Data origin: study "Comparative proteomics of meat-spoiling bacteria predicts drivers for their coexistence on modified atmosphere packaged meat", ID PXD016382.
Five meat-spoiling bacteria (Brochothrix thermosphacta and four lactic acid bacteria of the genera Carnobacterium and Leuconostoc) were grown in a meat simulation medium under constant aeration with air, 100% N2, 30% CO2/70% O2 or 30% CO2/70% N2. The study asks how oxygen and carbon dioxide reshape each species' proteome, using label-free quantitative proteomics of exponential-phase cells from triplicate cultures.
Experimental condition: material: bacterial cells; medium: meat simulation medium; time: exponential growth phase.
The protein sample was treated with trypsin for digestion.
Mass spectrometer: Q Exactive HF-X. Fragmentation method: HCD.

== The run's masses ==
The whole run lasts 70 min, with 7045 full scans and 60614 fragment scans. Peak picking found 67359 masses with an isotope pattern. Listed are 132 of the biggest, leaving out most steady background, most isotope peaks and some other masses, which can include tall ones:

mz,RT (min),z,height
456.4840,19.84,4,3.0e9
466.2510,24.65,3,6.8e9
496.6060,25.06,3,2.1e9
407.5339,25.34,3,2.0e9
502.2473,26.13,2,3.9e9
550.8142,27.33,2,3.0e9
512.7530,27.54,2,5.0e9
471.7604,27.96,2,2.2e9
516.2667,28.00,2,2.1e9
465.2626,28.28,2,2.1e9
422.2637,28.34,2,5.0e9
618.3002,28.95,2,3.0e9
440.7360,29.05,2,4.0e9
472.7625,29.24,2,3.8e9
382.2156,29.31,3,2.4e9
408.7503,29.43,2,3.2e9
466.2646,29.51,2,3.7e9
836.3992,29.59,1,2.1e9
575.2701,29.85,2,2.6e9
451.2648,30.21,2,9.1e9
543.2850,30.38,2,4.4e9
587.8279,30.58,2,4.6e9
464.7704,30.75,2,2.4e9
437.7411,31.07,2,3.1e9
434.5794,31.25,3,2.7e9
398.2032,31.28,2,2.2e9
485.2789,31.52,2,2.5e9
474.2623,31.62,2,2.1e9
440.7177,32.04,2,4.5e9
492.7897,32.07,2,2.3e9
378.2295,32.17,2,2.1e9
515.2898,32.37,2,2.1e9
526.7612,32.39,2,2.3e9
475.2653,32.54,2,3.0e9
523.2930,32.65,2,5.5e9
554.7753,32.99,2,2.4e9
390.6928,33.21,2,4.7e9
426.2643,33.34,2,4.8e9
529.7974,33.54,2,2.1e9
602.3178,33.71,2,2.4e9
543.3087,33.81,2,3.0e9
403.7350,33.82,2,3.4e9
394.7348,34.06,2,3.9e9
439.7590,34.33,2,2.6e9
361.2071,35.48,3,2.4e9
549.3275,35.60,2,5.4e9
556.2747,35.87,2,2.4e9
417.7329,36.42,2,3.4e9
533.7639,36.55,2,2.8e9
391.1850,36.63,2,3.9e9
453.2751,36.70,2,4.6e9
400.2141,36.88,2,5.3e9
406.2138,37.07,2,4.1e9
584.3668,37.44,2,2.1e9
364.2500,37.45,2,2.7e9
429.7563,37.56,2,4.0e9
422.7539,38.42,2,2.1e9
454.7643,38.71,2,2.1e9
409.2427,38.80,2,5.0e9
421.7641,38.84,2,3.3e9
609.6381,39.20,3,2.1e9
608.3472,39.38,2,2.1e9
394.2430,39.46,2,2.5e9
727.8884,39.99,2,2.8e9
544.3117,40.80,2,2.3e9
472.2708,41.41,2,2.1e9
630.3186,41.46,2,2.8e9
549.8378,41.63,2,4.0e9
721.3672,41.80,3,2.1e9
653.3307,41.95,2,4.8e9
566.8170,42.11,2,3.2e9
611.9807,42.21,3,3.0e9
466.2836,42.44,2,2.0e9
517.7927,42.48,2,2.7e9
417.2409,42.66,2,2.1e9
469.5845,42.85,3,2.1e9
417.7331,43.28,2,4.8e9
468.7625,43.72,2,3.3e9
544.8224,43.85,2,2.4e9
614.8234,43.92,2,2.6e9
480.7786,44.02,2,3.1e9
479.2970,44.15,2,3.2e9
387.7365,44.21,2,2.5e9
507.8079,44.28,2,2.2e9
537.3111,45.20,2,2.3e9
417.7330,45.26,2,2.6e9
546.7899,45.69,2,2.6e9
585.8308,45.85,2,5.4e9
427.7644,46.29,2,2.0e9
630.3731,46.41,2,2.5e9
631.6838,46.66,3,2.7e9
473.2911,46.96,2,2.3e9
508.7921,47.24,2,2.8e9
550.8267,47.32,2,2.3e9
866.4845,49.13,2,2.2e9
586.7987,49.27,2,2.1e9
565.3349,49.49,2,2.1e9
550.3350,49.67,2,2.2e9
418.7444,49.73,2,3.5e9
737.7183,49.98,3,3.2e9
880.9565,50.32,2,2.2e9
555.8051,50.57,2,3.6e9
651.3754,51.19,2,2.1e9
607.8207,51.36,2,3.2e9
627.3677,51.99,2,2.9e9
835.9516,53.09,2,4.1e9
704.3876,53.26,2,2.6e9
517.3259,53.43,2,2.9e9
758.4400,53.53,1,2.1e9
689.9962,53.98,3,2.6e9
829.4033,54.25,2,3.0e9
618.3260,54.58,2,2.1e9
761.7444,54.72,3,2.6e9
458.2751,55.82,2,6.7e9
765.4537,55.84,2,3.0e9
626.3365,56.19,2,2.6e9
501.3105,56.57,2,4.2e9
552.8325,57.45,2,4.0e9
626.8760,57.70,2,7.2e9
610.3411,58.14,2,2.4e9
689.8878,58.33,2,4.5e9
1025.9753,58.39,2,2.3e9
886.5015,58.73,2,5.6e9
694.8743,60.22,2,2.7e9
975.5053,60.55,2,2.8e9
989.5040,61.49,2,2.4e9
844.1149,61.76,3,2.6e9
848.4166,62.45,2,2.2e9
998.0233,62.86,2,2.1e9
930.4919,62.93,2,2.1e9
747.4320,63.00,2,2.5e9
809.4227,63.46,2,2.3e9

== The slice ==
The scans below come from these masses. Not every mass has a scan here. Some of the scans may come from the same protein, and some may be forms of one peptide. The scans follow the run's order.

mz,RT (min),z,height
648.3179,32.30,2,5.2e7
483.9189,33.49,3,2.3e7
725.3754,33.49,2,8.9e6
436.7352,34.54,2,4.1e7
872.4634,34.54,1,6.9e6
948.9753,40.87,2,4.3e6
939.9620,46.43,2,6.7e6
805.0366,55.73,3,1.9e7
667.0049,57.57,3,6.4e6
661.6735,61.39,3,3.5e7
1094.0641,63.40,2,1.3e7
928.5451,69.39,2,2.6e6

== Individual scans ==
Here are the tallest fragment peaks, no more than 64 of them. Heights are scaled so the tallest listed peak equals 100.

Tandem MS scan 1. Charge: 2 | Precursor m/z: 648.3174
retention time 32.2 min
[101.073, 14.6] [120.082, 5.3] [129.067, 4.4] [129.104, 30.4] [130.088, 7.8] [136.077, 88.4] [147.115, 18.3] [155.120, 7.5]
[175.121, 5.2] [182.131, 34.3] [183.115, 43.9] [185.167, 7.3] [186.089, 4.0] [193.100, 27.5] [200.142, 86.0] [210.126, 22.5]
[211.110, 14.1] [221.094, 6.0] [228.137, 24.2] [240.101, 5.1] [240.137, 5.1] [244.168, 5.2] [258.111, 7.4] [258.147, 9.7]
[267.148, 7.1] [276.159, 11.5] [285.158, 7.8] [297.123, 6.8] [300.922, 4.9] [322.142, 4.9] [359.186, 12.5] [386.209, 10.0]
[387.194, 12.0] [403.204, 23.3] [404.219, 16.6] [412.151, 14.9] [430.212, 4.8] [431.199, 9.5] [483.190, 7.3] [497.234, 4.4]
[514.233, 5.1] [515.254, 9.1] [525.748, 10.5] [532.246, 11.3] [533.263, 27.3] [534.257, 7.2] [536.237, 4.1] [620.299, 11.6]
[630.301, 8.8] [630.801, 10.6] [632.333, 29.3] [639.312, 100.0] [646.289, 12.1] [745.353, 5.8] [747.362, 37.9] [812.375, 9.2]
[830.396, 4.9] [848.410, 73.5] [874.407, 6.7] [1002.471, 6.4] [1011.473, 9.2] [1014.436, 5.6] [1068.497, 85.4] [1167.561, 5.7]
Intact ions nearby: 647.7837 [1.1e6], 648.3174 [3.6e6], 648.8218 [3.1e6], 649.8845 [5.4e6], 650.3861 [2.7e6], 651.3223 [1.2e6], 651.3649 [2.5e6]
Top candidate: QVGYTDVEQEK, probability 0.99
From: Trehalose 6-phosphate phosphorylase (C122C_1552, A0ABM9V721)
Assigned peaks: 639.31: prec-H2O++, 136.08: Y immonium, 200.14: a2, 1068.50: y9, 848.41: y7, 747.36: y6, 129.10: y1-H2O, 632.33: y5, 193.10: int. GY-CO, 533.26: y4, 228.14: b2, 210.13: b2-H2O, 147.12: y1, 404.22: y3, 101.07: a1, 211.11: b2-NH3, 646.29: b6-H2O, 387.19: y3-NH3, 276.16: y2, 532.25: b5-NH3, 525.75: y9-H2O++, 386.21: y3-H2O, 258.15: y2-H2O, 431.20: b4-NH3, 1011.47: y8, 515.25: y4-H2O, 130.09: y1-NH3, 285.16: b3, 258.11: int. EQ, 267.15: b3-H2O, 874.41: b8-H2O, 1002.47: b9-H2O, 221.09: int. GY, 1167.56: y10, 240.10: int. EQ-H2O, 322.14: int. GYT, 830.40: y7-H2O, 430.21: b4-H2O, 497.23: y8-H2O++

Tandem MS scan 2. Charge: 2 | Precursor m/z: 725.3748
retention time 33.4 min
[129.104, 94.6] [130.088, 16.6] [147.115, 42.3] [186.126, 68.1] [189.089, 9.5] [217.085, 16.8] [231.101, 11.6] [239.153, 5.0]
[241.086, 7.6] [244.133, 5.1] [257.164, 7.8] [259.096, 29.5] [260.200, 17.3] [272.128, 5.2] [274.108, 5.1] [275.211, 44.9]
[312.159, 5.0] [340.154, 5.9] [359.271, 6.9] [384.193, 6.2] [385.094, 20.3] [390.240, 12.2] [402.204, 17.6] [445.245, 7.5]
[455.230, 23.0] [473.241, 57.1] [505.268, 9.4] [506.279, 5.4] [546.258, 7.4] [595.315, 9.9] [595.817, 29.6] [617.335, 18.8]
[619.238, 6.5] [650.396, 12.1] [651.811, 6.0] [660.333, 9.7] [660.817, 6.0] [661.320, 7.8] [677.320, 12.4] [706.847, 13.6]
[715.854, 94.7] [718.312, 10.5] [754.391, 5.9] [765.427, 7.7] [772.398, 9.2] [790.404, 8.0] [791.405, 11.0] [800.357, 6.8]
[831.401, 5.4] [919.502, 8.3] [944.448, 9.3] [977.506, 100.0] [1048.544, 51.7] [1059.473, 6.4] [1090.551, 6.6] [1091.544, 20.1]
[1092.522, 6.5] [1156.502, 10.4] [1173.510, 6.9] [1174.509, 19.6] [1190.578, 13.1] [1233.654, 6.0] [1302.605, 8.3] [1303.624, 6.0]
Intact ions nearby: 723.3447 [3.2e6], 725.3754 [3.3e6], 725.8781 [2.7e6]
Top candidate: SEGKAPDDYQVIK, probability 0.99
From: Trehalose 6-phosphate phosphorylase (C122C_1552, A0ABM9V721)
Assigned peaks: 977.51: y8, 129.10: y1-H2O, 473.24: b5, 1048.54: y9, 147.12: y1, 455.23: b5-H2O, 617.34: y11++, 402.20: b4, 260.20: y2, 217.09: b2, 130.09: y1-NH3, 650.40: y5, 718.31: int. PDDYQV, 189.09: a2, 257.16: int. GKA, 765.43: y6, 445.25: a5, 359.27: y3, 800.36: b8, 384.19: b4-H2O, 1233.65: y11, 1303.62: b12, 274.11: b3

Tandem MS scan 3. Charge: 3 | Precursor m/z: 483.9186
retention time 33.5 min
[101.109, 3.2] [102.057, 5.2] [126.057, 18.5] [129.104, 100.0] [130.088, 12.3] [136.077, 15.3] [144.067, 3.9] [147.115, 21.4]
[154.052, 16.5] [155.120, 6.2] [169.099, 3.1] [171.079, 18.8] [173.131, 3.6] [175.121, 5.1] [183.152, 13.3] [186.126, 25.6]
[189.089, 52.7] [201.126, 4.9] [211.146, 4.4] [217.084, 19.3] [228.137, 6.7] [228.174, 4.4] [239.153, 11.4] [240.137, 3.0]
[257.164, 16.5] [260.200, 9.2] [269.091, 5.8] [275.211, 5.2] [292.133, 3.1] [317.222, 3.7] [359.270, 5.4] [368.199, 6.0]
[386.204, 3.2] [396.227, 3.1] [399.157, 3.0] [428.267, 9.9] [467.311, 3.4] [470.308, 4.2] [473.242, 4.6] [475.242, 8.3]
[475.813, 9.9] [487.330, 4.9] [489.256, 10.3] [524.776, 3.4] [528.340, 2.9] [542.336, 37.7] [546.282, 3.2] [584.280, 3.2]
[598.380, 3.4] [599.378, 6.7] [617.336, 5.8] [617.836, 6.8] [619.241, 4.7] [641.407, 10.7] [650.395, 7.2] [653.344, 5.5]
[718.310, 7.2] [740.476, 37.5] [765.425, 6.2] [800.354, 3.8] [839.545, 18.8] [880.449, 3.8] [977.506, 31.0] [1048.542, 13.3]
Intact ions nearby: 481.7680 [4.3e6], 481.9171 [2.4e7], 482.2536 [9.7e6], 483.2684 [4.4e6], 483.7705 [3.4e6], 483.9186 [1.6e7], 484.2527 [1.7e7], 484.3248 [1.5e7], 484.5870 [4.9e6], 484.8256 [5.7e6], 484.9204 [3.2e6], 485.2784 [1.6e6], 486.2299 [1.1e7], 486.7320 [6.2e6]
Same neutral mass as scan 2, at another charge and at about the same time. The peaks in common include that scan's y1, y2, y3, y5, y6, y8, y9 and y11++.
Top candidate: SEGKAPDDYQVIK, probability 0.99
From: Trehalose 6-phosphate phosphorylase (C122C_1552, A0ABM9V721)
Assigned peaks: 129.10: y1-H2O, 189.09: a2, 977.51: y8, 147.12: y1, 217.08: b2, 257.16: int. GKA, 136.08: Y immonium, 1048.54: y9, 130.09: y1-NH3, 489.26: y8++, 260.20: y2, 650.40: y5, 718.31: int. PDDYQV, 617.84: y11++ 13C, 765.43: y6, 617.34: y11++, 359.27: y3, 102.06: E immonium, 487.33: y4, 619.24: int. PDDYQ, 473.24: b5, 470.31: y4-NH3, 800.35: b8, 880.45: y7, 524.78: y9++, 101.11: K immonium, 399.16: int. APDD
Likely co-fragmented peptide: KVVVPQGLK (2+), giving 228.17: b2, 317.22: y3, 542.34: y5, 641.41: y6, 740.48: y7, 839.55: y8

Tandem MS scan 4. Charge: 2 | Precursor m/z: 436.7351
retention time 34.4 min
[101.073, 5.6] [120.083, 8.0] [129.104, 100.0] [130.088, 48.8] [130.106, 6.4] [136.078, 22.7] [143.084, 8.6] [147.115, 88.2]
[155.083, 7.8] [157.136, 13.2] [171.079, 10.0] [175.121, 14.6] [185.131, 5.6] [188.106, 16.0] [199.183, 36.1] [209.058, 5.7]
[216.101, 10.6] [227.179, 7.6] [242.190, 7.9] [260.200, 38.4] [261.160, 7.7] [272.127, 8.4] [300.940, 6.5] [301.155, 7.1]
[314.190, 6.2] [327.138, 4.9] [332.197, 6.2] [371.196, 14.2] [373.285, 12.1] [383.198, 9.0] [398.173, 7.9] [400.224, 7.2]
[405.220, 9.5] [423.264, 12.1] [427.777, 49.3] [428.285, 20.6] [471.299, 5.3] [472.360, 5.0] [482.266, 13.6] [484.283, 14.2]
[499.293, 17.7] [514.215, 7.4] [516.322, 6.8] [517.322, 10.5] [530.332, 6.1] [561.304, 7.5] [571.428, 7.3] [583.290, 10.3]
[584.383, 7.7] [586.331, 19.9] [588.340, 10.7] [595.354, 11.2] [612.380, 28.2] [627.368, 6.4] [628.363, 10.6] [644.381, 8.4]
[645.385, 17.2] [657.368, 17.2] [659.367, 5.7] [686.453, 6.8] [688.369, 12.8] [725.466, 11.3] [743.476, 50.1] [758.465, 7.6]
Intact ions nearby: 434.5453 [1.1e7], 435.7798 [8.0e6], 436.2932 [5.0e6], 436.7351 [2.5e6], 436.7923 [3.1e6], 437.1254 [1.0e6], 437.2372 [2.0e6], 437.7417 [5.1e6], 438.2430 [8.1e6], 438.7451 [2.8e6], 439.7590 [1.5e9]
Top candidate: NTAYYLK, probability 0.95
From: Trehalose 6-phosphate phosphorylase (C122C_1552, A0ABM9V721)
Assigned peaks: 129.10: y1-H2O, 147.12: y1, 130.09: y1-NH3, 260.20: y2, 136.08: Y immonium, 586.33: y4, 657.37: y5, 188.11: a2, 371.20: y6-NH3++, 423.26: y3, 216.10: b2, 242.19: y2-H2O, 398.17: int. AYY, 130.11: y1-H2O 13C
Likely co-fragmented peptide: KGDVVLLK (2+), giving 301.16: b3, 373.29: y3, 400.22: b4, 499.29: b5, 571.43: y5, 612.38: b6, 686.45: y6, 725.47: b7, 743.48: y7

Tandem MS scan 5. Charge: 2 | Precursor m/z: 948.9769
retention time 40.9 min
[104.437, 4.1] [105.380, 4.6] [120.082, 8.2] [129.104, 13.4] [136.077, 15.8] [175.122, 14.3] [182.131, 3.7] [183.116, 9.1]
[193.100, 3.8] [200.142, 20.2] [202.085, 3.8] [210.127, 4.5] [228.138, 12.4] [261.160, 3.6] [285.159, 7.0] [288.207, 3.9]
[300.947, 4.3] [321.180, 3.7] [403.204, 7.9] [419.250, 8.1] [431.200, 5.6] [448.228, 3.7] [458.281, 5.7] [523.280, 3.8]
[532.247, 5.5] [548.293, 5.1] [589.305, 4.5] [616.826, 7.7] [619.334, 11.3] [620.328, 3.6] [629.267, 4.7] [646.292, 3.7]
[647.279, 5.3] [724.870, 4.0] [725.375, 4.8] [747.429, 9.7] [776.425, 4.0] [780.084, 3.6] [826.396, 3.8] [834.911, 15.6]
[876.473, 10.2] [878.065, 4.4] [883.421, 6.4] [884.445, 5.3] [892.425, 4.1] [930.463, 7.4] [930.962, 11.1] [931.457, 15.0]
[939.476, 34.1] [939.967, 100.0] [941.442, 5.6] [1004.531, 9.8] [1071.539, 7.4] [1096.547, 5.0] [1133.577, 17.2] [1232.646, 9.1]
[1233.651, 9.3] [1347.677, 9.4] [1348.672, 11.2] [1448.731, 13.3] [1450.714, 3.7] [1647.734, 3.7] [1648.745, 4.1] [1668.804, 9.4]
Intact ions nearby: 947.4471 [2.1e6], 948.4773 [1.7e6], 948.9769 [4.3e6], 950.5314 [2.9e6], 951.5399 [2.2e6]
Top candidate: QVGYTDVEQEKAEMIR via the M+1 peak, probability 0.99
From: Trehalose 6-phosphate phosphorylase (C122C_1552, A0ABM9V721)
Assigned peaks: 939.97: prec-NH3++, 939.48: prec-H2O++, 200.14: a2, 1133.58: y9, 136.08: Y immonium, 834.91: y14++, 175.12: y1, 1448.73: y12, 228.14: b2, 619.33: y5, 1348.67: y11 13C, 876.47: y7, 1004.53: y8, 747.43: y6, 1347.68: y11, 1668.80: y14, 1233.65: y10 13C, 1232.65: y10, 419.25: y3, 616.83: y10++, 285.16: b3, 431.20: b4-NH3, 532.25: b5-NH3, 647.28: b6-NH3, 884.45: y15++, 548.29: y4, 725.38: y12++ 13C, 210.13: b2-H2O, 892.43: b8, 724.87: y12++, 288.21: y2, 826.40: y14-NH3++, 646.29: b6-H2O, 448.23: b4

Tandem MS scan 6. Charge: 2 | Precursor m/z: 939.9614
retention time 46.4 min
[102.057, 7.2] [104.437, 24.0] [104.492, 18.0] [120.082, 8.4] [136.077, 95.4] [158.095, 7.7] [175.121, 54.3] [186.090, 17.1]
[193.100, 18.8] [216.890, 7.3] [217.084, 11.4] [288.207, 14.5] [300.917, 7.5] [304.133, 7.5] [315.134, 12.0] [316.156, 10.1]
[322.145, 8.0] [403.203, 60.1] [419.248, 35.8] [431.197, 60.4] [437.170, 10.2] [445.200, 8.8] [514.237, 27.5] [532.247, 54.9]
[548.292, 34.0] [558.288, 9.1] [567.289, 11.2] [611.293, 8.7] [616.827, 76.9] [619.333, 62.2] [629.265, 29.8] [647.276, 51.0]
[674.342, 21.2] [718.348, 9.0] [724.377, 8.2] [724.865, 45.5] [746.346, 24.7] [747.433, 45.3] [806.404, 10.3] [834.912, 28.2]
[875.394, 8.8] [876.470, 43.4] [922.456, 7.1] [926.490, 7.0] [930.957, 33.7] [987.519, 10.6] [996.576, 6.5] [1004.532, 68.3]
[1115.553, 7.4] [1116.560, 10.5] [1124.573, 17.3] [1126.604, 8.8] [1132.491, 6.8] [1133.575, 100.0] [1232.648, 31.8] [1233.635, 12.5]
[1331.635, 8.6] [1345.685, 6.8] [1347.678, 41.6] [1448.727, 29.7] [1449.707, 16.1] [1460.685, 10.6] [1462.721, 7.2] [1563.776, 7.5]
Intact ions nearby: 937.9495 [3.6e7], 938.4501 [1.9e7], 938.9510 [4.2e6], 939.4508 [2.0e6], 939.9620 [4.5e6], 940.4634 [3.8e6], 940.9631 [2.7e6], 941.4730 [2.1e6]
Top candidate: (-17.03)-QVGYTDVEQEKAEMIR, probability 0.99
From: Trehalose 6-phosphate phosphorylase (C122C_1552, A0ABM9V721)
Assigned peaks: 1133.58: y9, 136.08: Y immonium, 616.83: y10++, 1004.53: y8, 619.33: y5, 431.20: b4, 403.20: a4, 532.25: b5, 175.12: y1, 647.28: b6, 724.87: y12++, 747.43: y6, 876.47: y7, 1347.68: y11, 419.25: y3, 548.29: y4, 930.96: prec-H2O++, 1232.65: y10, 629.27: b6-H2O, 1448.73: y12, 834.91: y14++, 514.24: b5-H2O, 746.35: b7, 674.34: y11++, 193.10: b2-H2O, 288.21: y2, 217.08: int. TD, 567.29: y9++, 1460.69: b13, 1116.56: y9-NH3, 806.40: y13++, 437.17: int. GYTD, 316.16: int. TDV, 558.29: y9-H2O++, 718.35: a7, 445.20: int. TDVE, 875.39: b8, 1331.64: b12, 322.15: int. GYT, 158.10: y1-NH3, 304.13: int. GYT-H2O, 102.06: E immonium, 1132.49: b10

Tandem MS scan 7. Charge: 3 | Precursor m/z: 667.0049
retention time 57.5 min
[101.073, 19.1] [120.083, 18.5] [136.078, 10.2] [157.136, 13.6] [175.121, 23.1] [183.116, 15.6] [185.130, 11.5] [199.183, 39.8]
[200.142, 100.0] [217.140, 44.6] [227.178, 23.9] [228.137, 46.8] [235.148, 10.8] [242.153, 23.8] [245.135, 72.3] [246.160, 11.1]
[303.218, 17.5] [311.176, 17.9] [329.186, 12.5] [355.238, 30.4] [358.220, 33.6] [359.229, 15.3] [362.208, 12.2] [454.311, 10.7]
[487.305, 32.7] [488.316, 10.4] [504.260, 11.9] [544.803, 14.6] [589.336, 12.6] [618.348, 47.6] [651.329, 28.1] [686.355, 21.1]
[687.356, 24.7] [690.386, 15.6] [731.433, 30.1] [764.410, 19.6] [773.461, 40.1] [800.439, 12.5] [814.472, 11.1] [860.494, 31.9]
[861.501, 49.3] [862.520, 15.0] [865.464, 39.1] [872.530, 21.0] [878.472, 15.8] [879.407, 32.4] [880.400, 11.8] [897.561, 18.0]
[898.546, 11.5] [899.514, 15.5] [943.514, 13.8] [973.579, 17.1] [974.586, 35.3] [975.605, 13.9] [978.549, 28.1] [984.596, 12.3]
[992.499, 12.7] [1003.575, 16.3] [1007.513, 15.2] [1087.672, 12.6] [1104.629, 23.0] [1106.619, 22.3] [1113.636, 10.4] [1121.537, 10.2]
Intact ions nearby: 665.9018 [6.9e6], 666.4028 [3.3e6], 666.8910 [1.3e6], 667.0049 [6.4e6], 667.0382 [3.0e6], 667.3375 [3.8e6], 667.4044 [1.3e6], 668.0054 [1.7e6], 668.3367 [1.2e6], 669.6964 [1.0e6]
Top candidate: LDHLNDNGLEM(+15.99)LMQIAR, probability 0.99
From: Trehalose 6-phosphate phosphorylase (C122C_1552, A0ABM9V721)
Assigned peaks: 618.35: y5, 487.31: y4, 879.41: b8, 731.43: y6, 175.12: y1, 101.07: Q immonium, 878.47: y7, 1007.51: y8, 943.51: y8-CH4SO, 992.50: b9, 504.26: y8++, 246.16: y2, 814.47: y7-CH4SO, 1121.54: b10
Likely co-fragmented peptide: MLIIGLTGGIGTGK (2+), giving 245.14: b2, 358.22: b3, 362.21: y4, 589.34: y7, 690.39: y8, 860.49: y10, 973.58: y11

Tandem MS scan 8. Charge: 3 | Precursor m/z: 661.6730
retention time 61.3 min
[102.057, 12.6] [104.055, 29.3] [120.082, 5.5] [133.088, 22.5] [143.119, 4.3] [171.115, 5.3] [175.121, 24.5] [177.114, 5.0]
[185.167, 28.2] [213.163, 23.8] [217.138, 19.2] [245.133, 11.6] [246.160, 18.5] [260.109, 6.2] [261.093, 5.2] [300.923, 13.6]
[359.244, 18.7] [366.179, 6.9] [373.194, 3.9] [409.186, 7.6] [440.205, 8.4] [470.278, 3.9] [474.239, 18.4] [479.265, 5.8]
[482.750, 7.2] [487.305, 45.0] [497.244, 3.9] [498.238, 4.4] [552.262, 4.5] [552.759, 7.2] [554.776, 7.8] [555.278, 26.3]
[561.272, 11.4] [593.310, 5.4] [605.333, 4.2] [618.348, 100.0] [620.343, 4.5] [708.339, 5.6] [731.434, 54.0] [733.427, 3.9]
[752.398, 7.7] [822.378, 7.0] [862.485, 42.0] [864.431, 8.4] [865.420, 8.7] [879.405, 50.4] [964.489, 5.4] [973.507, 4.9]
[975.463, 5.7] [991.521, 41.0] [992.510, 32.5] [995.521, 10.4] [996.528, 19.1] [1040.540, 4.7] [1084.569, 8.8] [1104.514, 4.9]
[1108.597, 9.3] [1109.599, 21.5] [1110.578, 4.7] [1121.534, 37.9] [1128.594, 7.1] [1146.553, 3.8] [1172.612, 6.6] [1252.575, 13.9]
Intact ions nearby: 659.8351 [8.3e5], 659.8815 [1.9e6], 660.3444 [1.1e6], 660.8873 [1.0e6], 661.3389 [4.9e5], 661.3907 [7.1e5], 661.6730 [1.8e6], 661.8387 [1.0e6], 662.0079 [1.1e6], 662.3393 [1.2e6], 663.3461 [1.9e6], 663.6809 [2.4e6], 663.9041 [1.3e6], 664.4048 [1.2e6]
Against scan 7, the neutral mass is about 16.00 Da lighter. Recurring here: that scan's b8, b10, y1, y2, y4, y5 and y6. Moved by the same mass: that scan's y7 to 862.49, y8 to 991.52.
Top candidate: LDHLNDNGLEMLMQIAR, probability 0.99
From: Trehalose 6-phosphate phosphorylase (C122C_1552, A0ABM9V721)
Assigned peaks: 618.35: y5, 731.43: y6, 879.41: b8, 487.31: y4, 862.49: y7, 991.52: y8, 1121.53: b10, 104.06: M immonium, 175.12: y1, 217.14: int. ML-CO, 359.24: y3, 246.16: y2, 1252.58: b11, 102.06: E immonium, 245.13: int. ML, 561.27: b10++, 440.21: b8++, 552.76: b10-NH3++, 822.38: b7, 366.18: b3, 260.11: int. MQ, 479.27: b4, 975.46: b9-NH3, 708.34: b6, 593.31: b5, 171.12: int. GL, 261.09: int. EM, 1104.51: b10-NH3, 973.51: y8-H2O, 552.26: b10-H2O++, 143.12: int. GL-CO, 470.28: y4-NH3, 373.19: int. LMQ

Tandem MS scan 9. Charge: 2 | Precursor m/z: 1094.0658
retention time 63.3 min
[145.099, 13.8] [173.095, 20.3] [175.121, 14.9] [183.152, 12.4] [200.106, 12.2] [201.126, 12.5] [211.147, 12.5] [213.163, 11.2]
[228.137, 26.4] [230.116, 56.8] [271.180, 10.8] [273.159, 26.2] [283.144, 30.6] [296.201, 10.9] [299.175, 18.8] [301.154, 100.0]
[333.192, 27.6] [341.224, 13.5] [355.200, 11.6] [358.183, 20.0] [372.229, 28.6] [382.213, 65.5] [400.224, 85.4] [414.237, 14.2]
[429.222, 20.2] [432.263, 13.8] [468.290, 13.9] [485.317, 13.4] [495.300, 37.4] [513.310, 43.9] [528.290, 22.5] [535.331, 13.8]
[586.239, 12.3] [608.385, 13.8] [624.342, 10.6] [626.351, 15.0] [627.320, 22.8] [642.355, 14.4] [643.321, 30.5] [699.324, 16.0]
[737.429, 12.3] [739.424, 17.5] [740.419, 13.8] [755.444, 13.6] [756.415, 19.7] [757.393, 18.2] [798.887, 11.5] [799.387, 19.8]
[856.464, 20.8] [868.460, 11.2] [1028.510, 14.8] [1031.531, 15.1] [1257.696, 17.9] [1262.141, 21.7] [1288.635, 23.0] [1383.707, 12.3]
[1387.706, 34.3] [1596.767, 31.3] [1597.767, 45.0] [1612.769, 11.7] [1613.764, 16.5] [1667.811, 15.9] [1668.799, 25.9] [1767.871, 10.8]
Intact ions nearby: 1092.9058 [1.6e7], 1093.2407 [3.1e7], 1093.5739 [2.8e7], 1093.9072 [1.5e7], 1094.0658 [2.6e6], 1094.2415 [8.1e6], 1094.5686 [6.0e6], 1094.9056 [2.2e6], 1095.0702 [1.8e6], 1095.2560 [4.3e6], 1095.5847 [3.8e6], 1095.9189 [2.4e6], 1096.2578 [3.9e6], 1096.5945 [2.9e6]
Top candidate: LSINSDGIVEQYEGFFQLK, probability 0.90
From: Trehalose 6-phosphate phosphorylase (C122C_1552, A0ABM9V721)
Assigned peaks: 1387.71: y11, 1288.64: y10, 739.42: y6, 1031.53: y8, 1028.51: y18-H2O++, 535.33: y4, 201.13: b2, 868.46: y7, 296.20: b3-H2O

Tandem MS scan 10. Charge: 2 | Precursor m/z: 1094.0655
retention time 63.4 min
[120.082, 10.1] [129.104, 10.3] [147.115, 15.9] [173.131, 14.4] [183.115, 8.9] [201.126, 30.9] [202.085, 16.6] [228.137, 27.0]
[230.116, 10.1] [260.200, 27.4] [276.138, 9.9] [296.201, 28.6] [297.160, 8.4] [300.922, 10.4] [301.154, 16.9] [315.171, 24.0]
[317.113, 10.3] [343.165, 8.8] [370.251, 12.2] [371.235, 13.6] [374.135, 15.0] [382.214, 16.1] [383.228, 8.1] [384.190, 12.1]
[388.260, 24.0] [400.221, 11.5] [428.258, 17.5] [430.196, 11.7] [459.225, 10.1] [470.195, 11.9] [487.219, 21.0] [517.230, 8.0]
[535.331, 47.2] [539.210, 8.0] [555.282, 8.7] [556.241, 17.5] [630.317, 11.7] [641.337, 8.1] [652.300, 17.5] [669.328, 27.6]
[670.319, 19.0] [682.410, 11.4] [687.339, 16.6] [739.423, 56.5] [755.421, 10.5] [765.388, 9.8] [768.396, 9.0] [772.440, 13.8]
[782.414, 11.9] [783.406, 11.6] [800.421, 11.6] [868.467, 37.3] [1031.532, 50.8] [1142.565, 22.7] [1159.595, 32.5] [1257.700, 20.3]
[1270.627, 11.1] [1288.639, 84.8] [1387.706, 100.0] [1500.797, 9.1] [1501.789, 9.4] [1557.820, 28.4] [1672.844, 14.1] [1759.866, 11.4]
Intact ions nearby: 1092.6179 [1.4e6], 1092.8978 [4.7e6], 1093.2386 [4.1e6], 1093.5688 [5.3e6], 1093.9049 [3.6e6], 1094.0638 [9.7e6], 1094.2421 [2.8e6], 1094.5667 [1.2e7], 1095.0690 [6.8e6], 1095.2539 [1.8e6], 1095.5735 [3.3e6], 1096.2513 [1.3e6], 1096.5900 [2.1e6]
The same precursor as scan 9 and at about the same time. Recurring here: scan 9's b2, y4, y6, y7, y8, y10 and y11.
Top candidate: LSINSDGIVEQYEGFFQLK, probability 0.99
From: Trehalose 6-phosphate phosphorylase (C122C_1552, A0ABM9V721)
Assigned peaks: 1387.71: y11, 1288.64: y10, 739.42: y6, 1031.53: y8, 535.33: y4, 868.47: y7, 1159.60: y9, 201.13: b2, 296.20: b3-H2O, 1557.82: y13, 669.33: b7-H2O, 260.20: y2, 228.14: int. IN, 315.17: int. SIN, 388.26: y3, 1142.57: y9-NH3, 670.32: b7-NH3, 428.26: b4, 687.34: b7, 202.09: int. NS, 147.12: y1, 374.14: int. NSDG, 173.13: a2, 1672.84: y14, 371.24: y3-NH3, 370.25: y3-H2O, 782.41: b8-H2O, 430.20: int. INSD, 630.32: b6, 800.42: b8, 1759.87: y15, 1270.63: y10-H2O, 129.10: y1-H2O, 317.11: int. NSD, 120.08: F immonium, 276.14: int. FQ, 1501.79: y12 13C, 1500.80: y12, 183.12: b2-H2O, 297.16: int. SIN-H2O

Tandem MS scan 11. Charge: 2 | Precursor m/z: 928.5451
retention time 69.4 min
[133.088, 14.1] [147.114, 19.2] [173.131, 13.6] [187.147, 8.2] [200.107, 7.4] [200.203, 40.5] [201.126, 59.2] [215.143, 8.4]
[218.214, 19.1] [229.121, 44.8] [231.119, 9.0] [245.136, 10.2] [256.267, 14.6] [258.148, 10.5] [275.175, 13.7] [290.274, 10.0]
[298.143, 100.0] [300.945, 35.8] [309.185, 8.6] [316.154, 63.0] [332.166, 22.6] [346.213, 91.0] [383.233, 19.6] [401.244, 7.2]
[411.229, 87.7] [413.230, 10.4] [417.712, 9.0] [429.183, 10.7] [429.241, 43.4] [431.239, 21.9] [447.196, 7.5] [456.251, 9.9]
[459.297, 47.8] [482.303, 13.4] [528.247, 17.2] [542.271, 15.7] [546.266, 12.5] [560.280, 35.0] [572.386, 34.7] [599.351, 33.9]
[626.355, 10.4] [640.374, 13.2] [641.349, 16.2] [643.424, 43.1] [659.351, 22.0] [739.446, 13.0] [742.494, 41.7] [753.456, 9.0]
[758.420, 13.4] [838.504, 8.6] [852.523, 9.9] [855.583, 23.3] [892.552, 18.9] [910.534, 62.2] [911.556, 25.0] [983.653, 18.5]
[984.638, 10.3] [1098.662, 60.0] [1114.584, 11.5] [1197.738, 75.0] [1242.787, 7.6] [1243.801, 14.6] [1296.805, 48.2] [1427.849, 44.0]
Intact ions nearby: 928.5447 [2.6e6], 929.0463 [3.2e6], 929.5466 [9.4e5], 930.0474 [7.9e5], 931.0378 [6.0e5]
Top candidate: DISIMVVDQIVALIAQK, probability 0.99
From: Trehalose 6-phosphate phosphorylase (C122C_1552, A0ABM9V721)
Assigned peaks: 298.14: b3-H2O, 346.21: y3, 411.23: b4-H2O, 1197.74: y11, 316.15: b3, 1098.66: y10, 201.13: a2, 1296.81: y12, 459.30: y4, 229.12: b2, 1427.85: y13, 429.24: b4, 643.42: y6, 742.49: y7, 560.28: b5, 572.39: y5, 855.58: y8, 332.17: int. SIM, 659.35: b6, 431.24: int. SIMV, 147.11: y1, 983.65: y9, 641.35: b6-H2O, 542.27: b5-H2O, 275.18: y2, 758.42: b7, 1114.58: b10, 258.15: y2-NH3, 245.14: int. IM, 456.25: int. VDQI, 231.12: int. MV, 200.11: int. AQ, 401.24: a4

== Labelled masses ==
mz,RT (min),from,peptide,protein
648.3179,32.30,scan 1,QVGYTDVEQEK,Trehalose 6-phosphate phosphorylase (A0ABM9V721)
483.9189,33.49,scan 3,SEGKAPDDYQVIK,Trehalose 6-phosphate phosphorylase (A0ABM9V721)
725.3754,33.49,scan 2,SEGKAPDDYQVIK,Trehalose 6-phosphate phosphorylase (A0ABM9V721)
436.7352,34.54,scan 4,NTAYYLK,Trehalose 6-phosphate phosphorylase (A0ABM9V721)
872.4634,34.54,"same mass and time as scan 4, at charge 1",NTAYYLK,Trehalose 6-phosphate phosphorylase (A0ABM9V721)
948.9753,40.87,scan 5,QVGYTDVEQEKAEMIR via the M+1 peak,Trehalose 6-phosphate phosphorylase (A0ABM9V721)
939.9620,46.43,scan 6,(-17.03)-QVGYTDVEQEKAEMIR,Trehalose 6-phosphate phosphorylase (A0ABM9V721)
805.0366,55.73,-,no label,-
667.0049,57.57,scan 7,LDHLNDNGLEM(+15.99)LMQIAR,Trehalose 6-phosphate phosphorylase (A0ABM9V721)
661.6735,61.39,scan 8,LDHLNDNGLEMLMQIAR,Trehalose 6-phosphate phosphorylase (A0ABM9V721)
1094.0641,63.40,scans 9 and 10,LSINSDGIVEQYEGFFQLK,Trehalose 6-phosphate phosphorylase (A0ABM9V721)
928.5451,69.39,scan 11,DISIMVVDQIVALIAQK,Trehalose 6-phosphate phosphorylase (A0ABM9V721)

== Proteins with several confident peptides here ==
- Scans 1, 2, 3, 4, 5, 6, 7, 8, 9, 10 and 11: 7 peptides of Trehalose 6-phosphate phosphorylase (C122C_1552, A0ABM9V721). These scans cover residues 444-460, 530-545, 550-568, 591-603, 638-644 and 766-782 of its 790 residues.